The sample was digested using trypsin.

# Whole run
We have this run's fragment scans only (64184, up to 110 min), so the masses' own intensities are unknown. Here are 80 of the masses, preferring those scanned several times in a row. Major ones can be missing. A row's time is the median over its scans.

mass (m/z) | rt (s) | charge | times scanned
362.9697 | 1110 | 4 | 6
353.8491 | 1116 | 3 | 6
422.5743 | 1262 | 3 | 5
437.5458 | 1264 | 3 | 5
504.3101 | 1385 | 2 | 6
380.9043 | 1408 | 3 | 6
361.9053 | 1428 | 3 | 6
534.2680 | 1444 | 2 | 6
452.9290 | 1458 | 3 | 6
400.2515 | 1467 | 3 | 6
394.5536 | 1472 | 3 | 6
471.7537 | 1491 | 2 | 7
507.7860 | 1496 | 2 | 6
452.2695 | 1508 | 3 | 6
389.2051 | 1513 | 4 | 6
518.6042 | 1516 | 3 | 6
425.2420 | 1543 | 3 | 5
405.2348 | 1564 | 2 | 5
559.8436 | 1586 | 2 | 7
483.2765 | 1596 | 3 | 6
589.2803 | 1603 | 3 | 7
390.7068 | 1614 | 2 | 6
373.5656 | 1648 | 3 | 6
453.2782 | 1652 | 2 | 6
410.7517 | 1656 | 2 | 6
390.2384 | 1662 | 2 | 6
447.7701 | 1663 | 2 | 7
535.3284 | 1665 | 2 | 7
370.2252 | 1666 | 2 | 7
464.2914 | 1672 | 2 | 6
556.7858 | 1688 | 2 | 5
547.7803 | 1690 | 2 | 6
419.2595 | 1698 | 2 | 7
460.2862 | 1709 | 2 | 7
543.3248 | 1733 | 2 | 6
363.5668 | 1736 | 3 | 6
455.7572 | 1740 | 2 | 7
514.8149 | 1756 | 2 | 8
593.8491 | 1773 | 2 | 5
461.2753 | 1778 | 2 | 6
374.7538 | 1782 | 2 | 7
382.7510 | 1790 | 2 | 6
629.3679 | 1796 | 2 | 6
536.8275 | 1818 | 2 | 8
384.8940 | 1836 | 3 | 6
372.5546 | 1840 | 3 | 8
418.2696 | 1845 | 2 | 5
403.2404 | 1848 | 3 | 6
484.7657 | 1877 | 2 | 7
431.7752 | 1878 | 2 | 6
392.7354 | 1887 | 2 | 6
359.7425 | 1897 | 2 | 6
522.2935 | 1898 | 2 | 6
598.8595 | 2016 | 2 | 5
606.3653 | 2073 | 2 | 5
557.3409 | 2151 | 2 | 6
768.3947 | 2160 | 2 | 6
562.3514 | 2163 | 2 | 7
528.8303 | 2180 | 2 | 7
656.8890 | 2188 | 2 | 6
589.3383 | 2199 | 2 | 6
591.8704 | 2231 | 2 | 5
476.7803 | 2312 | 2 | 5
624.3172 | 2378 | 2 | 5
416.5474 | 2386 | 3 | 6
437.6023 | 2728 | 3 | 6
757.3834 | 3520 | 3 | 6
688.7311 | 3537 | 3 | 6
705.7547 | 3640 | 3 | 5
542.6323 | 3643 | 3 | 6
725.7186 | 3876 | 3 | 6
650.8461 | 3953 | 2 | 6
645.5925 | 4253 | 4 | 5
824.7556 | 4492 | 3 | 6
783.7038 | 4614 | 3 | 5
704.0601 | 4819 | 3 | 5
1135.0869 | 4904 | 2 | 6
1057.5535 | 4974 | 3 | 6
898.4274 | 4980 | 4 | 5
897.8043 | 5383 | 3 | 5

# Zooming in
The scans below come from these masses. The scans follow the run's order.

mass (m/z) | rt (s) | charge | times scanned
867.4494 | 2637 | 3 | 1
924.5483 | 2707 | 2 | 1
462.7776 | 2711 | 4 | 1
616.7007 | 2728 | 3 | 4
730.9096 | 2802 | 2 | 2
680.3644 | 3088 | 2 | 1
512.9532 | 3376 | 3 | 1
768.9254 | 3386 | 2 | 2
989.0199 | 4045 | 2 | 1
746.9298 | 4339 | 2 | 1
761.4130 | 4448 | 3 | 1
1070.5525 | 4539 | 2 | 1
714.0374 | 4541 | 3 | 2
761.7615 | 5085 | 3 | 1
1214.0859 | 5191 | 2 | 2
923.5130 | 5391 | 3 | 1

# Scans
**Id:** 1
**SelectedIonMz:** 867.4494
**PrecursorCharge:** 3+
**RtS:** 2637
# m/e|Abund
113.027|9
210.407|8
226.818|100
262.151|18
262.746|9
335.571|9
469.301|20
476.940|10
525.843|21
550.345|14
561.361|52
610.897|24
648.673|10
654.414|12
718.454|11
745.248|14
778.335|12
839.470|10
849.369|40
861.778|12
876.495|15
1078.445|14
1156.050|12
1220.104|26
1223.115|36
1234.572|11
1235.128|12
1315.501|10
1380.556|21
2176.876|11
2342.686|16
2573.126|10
Explained peaks:
  262.15 y2
  778.34 y7
  849.37 y8
  1078.45 y10
  1380.56 y13
  469.30 b3^2
  525.84 b4^2
  561.36 b5^2
  610.90 b6^2
  654.41 b7^2
  876.50 b11^2
  861.78 p-NH3^3
Peptide call: (tmtpro)-AK(tmtpro)ELAVSQSNDASGNEESR [0.99]

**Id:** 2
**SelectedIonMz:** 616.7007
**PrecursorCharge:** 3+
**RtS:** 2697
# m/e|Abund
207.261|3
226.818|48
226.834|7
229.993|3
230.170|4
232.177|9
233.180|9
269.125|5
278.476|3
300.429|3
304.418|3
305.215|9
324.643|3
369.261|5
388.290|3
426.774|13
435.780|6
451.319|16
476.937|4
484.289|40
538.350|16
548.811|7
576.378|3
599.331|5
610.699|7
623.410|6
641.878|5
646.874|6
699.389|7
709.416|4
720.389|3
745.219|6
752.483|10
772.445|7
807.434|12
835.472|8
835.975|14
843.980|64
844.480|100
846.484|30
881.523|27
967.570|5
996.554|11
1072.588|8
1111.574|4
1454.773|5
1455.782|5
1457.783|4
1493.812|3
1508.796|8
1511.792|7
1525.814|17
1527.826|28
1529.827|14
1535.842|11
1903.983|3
Explained peaks:
  451.32 y1
  538.35 y2
  752.48 y4
  881.52 y5
  996.55 y6
  1111.57 y7
  369.26 b1^2
  426.77 b2^2
  967.57 b3
  484.29 b3^2
  548.81 b4^2
  599.33 b5^2
  699.39 b7^2
  646.87 b6-H2O^2
  610.70 p-H2O^3
  305.22 tag ion
Peptide call: (tmtpro)-K(tmtpro)DDETLSK(tmtpro) [0.99]

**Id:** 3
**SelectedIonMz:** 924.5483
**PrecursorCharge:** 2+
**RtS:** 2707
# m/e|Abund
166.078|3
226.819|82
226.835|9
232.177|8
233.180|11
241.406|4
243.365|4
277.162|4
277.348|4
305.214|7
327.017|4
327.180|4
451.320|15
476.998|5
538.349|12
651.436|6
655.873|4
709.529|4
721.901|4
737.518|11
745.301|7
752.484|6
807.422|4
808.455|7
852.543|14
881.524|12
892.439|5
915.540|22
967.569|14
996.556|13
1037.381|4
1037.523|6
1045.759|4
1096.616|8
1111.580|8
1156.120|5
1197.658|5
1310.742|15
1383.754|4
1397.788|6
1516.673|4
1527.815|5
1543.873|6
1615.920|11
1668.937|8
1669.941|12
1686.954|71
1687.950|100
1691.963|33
The same neutral mass as scan 2, at another charge and at about the same time. Recurring here: scan 2's b3, y1, y2, y4, y5, y6 and y7.
Explained peaks:
  451.32 y1
  538.35 y2
  651.44 y3
  752.48 y4
  881.52 y5
  996.56 y6
  1111.58 y7
  737.52 b1
  852.54 b2
  967.57 b3
  1096.62 b4
  1197.66 b5
  1310.74 b6
  655.87 b6^2
  1397.79 b7
  709.53 a1
  915.54 p-H2O^2
  305.21 tag ion
Peptide call: (tmtpro)-K(tmtpro)DDETLSK(tmtpro) [0.99]

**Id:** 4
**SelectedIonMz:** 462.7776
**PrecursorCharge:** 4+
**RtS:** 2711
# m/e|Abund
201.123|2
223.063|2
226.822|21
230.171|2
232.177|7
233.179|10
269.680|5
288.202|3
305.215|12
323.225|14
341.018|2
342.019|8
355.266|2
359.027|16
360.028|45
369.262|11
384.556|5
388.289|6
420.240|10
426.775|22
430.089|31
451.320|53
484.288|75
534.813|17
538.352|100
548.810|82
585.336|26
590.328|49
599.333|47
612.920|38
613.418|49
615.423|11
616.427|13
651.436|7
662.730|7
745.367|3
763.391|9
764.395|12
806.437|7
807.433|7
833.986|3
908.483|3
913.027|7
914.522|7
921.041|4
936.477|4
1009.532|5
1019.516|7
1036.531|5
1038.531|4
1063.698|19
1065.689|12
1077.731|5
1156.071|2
Same neutral mass as scan 3, in a different charge state and at about the same time. Shared peaks include that scan's y1, y2 and y3.
Explained peaks:
  451.32 y1
  538.35 y2
  269.68 y2^2
  651.44 y3
  369.26 b1^2
  426.78 b2^2
  484.29 b3^2
  548.81 b4^2
  599.33 b5^2
  590.33 b5-H2O^2
  201.12 int LS
  305.22 tag ion
Peptide call: (tmtpro)-K(tmtpro)DDETLSK(tmtpro) [0.99]

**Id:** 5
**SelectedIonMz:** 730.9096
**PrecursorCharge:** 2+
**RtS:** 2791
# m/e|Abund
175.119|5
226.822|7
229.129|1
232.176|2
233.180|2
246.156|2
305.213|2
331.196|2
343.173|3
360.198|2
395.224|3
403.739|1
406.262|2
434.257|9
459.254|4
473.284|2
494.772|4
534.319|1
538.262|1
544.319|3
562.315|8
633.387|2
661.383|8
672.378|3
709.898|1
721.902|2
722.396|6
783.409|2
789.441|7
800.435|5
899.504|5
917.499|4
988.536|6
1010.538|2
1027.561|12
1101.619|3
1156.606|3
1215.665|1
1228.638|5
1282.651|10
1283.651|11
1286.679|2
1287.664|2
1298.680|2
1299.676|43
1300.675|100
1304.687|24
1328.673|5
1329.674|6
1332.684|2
Explained peaks:
  175.12 y1
  246.16 y2
  360.20 y3
  473.28 y4
  544.32 y5
  672.38 y6
  800.44 y7
  899.50 y8
  1027.56 y9
  434.26 b1
  562.32 b2
  661.38 b3
  789.44 b4
  917.50 b5
  988.54 b6
  1101.62 b7
  1215.67 b8
  229.13 y2-NH3
  343.17 y3-NH3
  783.41 y7-NH3
  1010.54 y9-NH3
  406.26 a1
  534.32 a2
  633.39 a3
  721.90 p-H2O^2
  722.40 p-NH3^2
  305.21 tag ion
Peptide call: (tmtpro)-EQVQQALNAR [0.99]

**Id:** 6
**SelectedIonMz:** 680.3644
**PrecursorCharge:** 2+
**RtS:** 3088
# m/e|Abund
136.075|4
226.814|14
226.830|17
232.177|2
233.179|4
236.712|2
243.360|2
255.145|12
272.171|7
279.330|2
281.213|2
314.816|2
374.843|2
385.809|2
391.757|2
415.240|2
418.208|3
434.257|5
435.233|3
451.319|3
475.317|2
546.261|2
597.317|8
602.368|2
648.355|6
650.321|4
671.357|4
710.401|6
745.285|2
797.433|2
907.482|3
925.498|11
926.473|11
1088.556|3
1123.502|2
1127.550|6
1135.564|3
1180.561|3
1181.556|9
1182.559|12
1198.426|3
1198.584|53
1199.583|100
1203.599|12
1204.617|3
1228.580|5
Explained peaks:
  272.17 y2
  435.23 y3
  650.32 y5
  926.47 y7
  434.26 b1
  597.32 b2
  710.40 b3
  797.43 b4
  925.50 b5
  1088.56 b6
  255.15 y2-NH3
  418.21 y3-NH3
  546.26 y4-NH3
  907.48 b5-H2O
  671.36 p-H2O^2
  136.08 imm(Y)
Peptide call: (tmtpro)-EYLSQYPR [0.99]

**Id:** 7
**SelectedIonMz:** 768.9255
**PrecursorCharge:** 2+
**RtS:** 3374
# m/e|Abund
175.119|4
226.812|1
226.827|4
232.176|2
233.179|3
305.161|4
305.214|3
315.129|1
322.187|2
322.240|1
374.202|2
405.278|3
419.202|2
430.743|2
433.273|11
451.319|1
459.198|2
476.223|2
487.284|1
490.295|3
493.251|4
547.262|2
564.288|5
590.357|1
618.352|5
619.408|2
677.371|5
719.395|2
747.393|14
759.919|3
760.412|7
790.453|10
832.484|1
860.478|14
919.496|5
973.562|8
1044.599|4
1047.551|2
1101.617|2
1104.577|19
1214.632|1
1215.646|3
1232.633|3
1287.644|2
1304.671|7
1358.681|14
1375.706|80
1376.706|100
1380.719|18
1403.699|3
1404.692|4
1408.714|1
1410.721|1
Explained peaks:
  175.12 y1
  322.19 y2
  493.25 y4
  564.29 y5
  677.37 y6
  790.45 y7
  919.50 y8
  1047.55 y9
  1104.58 y10
  433.27 b1
  490.30 b2
  618.35 b3
  747.39 b4
  860.48 b5
  973.56 b6
  1044.60 b7
  1101.62 b8
  305.16 y2-NH3
  419.20 y3-NH3
  476.22 y4-NH3
  547.26 y5-NH3
  405.28 a1
  590.36 a3
  719.40 a4
  832.48 a5
  759.92 p-H2O^2
  760.41 p-NH3^2
  315.13 int GQE
  305.21 tag ion
Peptide call: (tmtpro)-QGQEIIAGNFR [0.99]

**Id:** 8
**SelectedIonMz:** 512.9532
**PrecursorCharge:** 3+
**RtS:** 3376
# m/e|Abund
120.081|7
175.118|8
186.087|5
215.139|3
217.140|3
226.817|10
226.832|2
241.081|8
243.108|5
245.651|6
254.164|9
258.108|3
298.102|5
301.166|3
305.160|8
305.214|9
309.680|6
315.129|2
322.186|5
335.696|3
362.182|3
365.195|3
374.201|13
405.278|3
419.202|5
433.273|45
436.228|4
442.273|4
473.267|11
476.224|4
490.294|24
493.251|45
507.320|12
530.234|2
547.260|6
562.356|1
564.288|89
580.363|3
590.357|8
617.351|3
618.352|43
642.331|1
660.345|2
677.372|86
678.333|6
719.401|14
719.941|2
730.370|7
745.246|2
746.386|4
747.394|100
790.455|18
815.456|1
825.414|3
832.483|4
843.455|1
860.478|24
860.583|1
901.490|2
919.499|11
Same neutral mass as scan 7, in a different charge state and at about the same time. Recurring here: that scan's b5, y1, y2, y4, y5, y6, y7 and y8.
Explained peaks:
  175.12 y1
  322.19 y2
  436.23 y3
  493.25 y4
  564.29 y5
  677.37 y6
  790.46 y7
  919.50 y8
  433.27 b1
  490.29 b2
  618.35 b3
  747.39 b4
  860.48 b5
  305.16 y2-NH3
  419.20 y3-NH3
  476.22 y4-NH3
  547.26 y5-NH3
  660.35 y6-NH3
  901.49 y8-H2O
  473.27 b2-NH3
  730.37 b4-NH3
  843.46 b5-NH3
  405.28 a1
  590.36 a3
  719.40 a4
  832.48 a5
  186.09 int GQ
  243.11 int AGN
  258.11 int QE
  315.13 int GQE
  120.08 imm(F)
  305.21 tag ion
Peptide call: (tmtpro)-QGQEIIAGNFR [0.99]

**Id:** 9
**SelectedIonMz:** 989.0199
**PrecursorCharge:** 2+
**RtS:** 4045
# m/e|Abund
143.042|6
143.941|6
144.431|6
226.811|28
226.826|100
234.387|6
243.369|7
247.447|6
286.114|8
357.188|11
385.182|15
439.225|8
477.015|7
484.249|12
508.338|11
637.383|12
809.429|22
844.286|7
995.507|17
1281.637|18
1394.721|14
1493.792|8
Explained peaks:
  508.34 y2
  637.38 y3
  809.43 y5
  995.51 y6
  1281.64 y9
  1394.72 y10
  1493.79 y11
  286.11 b3
  385.18 b4
  484.25 b5
  357.19 a4
Peptide call: GNNVVVLGTQWGDEGK(tmtpro) [0.99]

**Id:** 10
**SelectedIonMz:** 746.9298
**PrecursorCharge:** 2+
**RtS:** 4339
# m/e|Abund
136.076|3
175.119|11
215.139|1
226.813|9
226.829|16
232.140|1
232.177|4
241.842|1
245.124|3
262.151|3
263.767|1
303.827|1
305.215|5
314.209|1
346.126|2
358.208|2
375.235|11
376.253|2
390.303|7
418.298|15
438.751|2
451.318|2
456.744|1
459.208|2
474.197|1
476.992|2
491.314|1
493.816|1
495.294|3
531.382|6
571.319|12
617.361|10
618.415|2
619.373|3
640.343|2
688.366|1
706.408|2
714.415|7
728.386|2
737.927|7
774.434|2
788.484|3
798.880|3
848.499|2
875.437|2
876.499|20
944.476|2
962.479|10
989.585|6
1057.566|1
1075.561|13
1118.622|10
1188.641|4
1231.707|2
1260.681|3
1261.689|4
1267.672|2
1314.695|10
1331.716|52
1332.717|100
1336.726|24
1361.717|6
Explained peaks:
  175.12 y1
  262.15 y2
  375.24 y3
  617.36 y5
  962.48 y8
  1075.56 y9
  418.30 b1
  531.38 b2
  618.42 b3
  876.50 b5
  989.59 b6
  1118.62 b7
  1231.71 b8
  245.12 y2-NH3
  358.21 y3-NH3
  728.39 y6-H2O
  944.48 y8-H2O
  390.30 a1
  848.50 a5
  737.93 p-H2O^2
  346.13 int SEE
  459.21 int ISEE
  305.22 tag ion
Peptide call: (tmtpro)-LISEEIELSR [0.99]

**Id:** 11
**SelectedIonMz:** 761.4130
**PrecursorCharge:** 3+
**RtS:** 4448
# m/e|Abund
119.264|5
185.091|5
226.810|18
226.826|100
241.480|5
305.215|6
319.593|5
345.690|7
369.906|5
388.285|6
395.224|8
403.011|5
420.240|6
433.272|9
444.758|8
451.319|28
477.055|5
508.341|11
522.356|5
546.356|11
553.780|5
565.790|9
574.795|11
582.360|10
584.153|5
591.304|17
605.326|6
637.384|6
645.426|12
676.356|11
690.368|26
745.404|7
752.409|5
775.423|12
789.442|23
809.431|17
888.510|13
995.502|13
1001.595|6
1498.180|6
Relative to scan 9, this peptide measures about 305.19 Da heavier. The peaks in common include that scan's y2, y3, y5 and y6. Shifted by that mass: that scan's b3 to 591.30, b4 to 690.37, b5 to 789.44.
Explained peaks:
  451.32 y1
  508.34 y2
  637.38 y3
  752.41 y4
  809.43 y5
  995.50 y6
  591.30 b3
  690.37 b4
  789.44 b5
  888.51 b6
  1001.60 b7
  553.78 y7-NH3^2
  305.22 tag ion
Peptide call: (tmtpro)-GNN(deam)VVVLGTQWGDEGK(tmtpro) [0.50]; else (tmtpro)-GN(deam)NVVVLGTQWGDEGK(tmtpro) [0.45]

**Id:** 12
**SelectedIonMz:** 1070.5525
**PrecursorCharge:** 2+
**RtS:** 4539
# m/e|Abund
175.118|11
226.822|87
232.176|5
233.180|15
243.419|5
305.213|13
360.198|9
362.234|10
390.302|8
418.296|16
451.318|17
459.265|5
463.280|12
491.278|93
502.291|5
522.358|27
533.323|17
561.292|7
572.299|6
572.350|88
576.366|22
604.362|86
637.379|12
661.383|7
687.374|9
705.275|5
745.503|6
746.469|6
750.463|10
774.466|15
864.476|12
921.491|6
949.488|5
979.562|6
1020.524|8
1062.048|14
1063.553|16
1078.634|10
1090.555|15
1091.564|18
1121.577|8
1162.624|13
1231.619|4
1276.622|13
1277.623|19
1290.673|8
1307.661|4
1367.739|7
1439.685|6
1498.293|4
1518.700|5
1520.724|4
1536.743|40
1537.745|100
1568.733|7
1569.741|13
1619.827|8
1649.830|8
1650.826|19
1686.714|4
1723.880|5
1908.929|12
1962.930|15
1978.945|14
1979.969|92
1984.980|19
Explained peaks:
  175.12 y1
  360.20 y3
  459.27 y4
  572.35 y5
  687.37 y6
  1090.56 y10
  1276.62 y12
  1439.69 y13
  1536.74 y14
  1649.83 y15
  362.23 b1
  491.28 b2
  604.36 b3
  864.48 b5
  921.49 b6
  1121.58 b8
  1568.73 b12
  463.28 a2
  576.37 a3
  1062.05 p-NH3^2
  305.21 tag ion
  1091.56 y10 isotope
  1277.62 y12 isotope
  1569.74 b12 isotope
Peptide call: (tmtpro)-GELPYGEAANFDLVGQR [0.99]

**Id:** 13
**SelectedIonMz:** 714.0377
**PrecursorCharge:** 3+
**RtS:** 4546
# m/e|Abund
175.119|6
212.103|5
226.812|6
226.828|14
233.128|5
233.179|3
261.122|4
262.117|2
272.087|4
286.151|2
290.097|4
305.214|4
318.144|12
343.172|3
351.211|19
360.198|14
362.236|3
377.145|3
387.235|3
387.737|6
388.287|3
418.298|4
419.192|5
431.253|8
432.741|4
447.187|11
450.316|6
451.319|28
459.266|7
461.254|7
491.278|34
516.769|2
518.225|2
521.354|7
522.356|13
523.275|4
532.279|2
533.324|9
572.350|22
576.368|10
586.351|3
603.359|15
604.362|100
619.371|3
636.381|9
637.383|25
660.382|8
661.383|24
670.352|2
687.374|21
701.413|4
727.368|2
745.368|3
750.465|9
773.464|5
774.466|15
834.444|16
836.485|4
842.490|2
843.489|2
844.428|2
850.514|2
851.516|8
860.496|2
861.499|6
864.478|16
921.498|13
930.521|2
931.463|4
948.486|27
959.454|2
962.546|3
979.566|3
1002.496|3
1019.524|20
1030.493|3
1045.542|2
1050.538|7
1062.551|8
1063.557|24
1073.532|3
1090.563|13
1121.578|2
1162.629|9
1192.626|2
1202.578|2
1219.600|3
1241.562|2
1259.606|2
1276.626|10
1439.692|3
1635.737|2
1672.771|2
The same neutral mass as scan 12, at another charge and at about the same time. The peaks in common include that scan's y1, y3, y4, y5, y6, y10, y12 and y13.
Explained peaks:
  175.12 y1
  360.20 y3
  459.27 y4
  572.35 y5
  687.37 y6
  834.44 y7
  948.49 y8
  1019.52 y9
  1090.56 y10
  1219.60 y11
  1276.63 y12
  1439.69 y13
  362.24 b1
  491.28 b2
  604.36 b3
  701.41 b4
  864.48 b5
  921.50 b6
  1050.54 b7
  1121.58 b8
  286.15 y2-NH3
  343.17 y3-NH3
  670.35 y6-NH3
  931.46 y8-NH3
  1002.50 y9-NH3
  1073.53 y10-NH3
  1202.58 y11-NH3
  1259.61 y12-NH3
  586.35 b3-H2O
  576.37 a3
  836.49 a5
  233.13 int PY-CO
  261.12 int PY
  262.12 int NF
  318.14 int PYG
  377.15 int NFD
  447.19 int PYGE
  518.23 int PYGEA
  305.21 tag ion
Peptide call: (tmtpro)-GELPYGEAANFDLVGQR [0.99]

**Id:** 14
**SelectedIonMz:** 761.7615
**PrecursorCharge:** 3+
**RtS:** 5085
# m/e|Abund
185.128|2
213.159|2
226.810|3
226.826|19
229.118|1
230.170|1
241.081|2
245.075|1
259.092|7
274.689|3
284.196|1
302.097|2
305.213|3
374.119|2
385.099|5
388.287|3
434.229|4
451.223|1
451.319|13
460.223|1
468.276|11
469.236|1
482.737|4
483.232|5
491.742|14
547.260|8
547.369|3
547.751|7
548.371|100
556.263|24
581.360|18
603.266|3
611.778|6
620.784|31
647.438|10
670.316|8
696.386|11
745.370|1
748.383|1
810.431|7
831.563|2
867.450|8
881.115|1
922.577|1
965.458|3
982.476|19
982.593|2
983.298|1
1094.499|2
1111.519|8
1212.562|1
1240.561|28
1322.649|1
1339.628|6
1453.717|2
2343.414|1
Explained peaks:
  451.32 y1
  548.37 y2
  274.69 y2^2
  647.44 y3
  831.56 y5
  468.28 b1
  581.36 b2
  696.39 b3
  810.43 b4
  867.45 b5
  982.48 b6
  1111.52 b7
  1240.56 b8
  1339.63 b9
  965.46 b6-NH3
  1094.50 b7-NH3
  1212.56 a8
  185.13 int LA
  213.16 int VL
  229.12 int ID
  241.08 int EE-H2O
  245.08 int DE
  259.09 int EE
  284.20 int VLA
  302.10 int GDE
  374.12 int DEE
  305.21 tag ion
Peptide call: (tmtpro)-YIDNGDEEVLALVPK(tmtpro) [0.99]

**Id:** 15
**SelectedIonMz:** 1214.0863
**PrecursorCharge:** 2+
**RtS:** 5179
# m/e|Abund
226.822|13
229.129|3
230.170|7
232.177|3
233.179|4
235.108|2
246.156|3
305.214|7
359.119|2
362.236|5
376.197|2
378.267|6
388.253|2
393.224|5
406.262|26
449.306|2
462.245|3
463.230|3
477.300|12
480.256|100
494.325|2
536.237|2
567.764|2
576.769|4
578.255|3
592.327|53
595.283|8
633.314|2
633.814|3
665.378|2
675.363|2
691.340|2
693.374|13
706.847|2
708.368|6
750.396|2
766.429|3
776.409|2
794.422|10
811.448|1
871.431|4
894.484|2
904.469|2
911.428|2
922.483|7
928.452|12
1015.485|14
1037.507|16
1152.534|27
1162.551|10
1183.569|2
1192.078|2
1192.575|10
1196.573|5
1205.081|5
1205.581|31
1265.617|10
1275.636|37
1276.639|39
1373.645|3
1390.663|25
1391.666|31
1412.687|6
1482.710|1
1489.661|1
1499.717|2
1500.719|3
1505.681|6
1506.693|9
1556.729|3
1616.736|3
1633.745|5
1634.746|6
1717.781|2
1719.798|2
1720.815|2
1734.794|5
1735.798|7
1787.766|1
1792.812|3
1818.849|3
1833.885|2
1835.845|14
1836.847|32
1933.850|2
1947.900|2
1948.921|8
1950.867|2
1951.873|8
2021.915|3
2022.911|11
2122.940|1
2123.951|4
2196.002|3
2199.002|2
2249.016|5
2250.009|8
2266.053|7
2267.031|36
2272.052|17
Explained peaks:
  246.16 y2
  393.22 y3
  480.26 y4
  595.28 y5
  708.37 y6
  871.43 y7
  928.45 y8
  1015.49 y9
  1162.55 y10
  1275.64 y11
  1390.66 y12
  1505.68 y13
  1633.75 y14
  1734.79 y15
  1835.85 y16
  1950.87 y17
  2021.92 y18
  406.26 b1
  477.30 b2
  592.33 b3
  693.37 b4
  794.42 b5
  922.48 b6
  1037.51 b7
  1152.53 b8
  1265.62 b9
  1412.69 b10
  1499.72 b11
  1556.73 b12
  1719.80 b13
  1947.90 b15
  229.13 y2-NH3
  376.20 y3-NH3
  462.25 y4-H2O
  463.23 y4-NH3
  578.26 y5-NH3
  691.34 y6-NH3
  911.43 y8-NH3
  1373.65 y12-NH3
  1616.74 y14-NH3
  1717.78 y15-NH3
  1933.85 y17-NH3
  675.36 b4-H2O
  776.41 b5-H2O
  904.47 b6-H2O
  378.27 a1
  449.31 a2
  665.38 a4
  766.43 a5
  894.48 a6
  1205.08 p-H2O^2
  1205.58 p-NH3^2
  235.11 int FS
  359.12 int QDD
  305.21 tag ion
  1276.64 y11 isotope
  1391.67 y12 isotope
  1500.72 b11 isotope
  1506.69 y13 isotope
  1634.75 y14 isotope
  1720.82 b13 isotope
  1735.80 y15 isotope
Peptide call: (tmtpro)-TADTTQDDLFSGYLDSFAR [0.99]

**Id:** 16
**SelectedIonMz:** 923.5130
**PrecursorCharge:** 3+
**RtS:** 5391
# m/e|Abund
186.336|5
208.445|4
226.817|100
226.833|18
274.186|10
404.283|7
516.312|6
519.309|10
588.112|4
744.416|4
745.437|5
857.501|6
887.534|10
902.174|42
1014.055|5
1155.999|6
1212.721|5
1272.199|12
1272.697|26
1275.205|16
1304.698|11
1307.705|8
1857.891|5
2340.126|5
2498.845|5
Explained peaks:
  274.19 y2
  516.31 y4
  744.42 y6
  857.50 y7
  1212.72 y10
  887.53 y12^2
  404.28 b1
  519.31 b2
  902.17 p-CH4SO^3
Peptide call: (tmtpro)-VDM(ox)VDDK(tmtpro)ELLELVELEVR [0.90]

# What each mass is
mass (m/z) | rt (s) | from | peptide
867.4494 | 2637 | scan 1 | (tmtpro)-AK(tmtpro)ELAVSQSNDASGNEESR
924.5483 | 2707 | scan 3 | (tmtpro)-K(tmtpro)DDETLSK(tmtpro)
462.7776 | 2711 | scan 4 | (tmtpro)-K(tmtpro)DDETLSK(tmtpro)
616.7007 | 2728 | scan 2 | (tmtpro)-K(tmtpro)DDETLSK(tmtpro)
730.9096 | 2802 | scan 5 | (tmtpro)-EQVQQALNAR
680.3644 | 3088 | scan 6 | (tmtpro)-EYLSQYPR
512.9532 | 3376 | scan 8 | (tmtpro)-QGQEIIAGNFR
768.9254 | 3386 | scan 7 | (tmtpro)-QGQEIIAGNFR
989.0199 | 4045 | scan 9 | GNNVVVLGTQWGDEGK(tmtpro)
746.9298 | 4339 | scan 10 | (tmtpro)-LISEEIELSR
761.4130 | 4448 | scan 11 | (tmtpro)-GNN(deam)VVVLGTQWGDEGK(tmtpro) (site uncertain)
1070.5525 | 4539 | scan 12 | (tmtpro)-GELPYGEAANFDLVGQR
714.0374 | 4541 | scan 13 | (tmtpro)-GELPYGEAANFDLVGQR
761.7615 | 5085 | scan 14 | (tmtpro)-YIDNGDEEVLALVPK(tmtpro)
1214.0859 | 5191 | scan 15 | (tmtpro)-TADTTQDDLFSGYLDSFAR
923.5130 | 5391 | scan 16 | (tmtpro)-VDM(ox)VDDK(tmtpro)ELLELVELEVR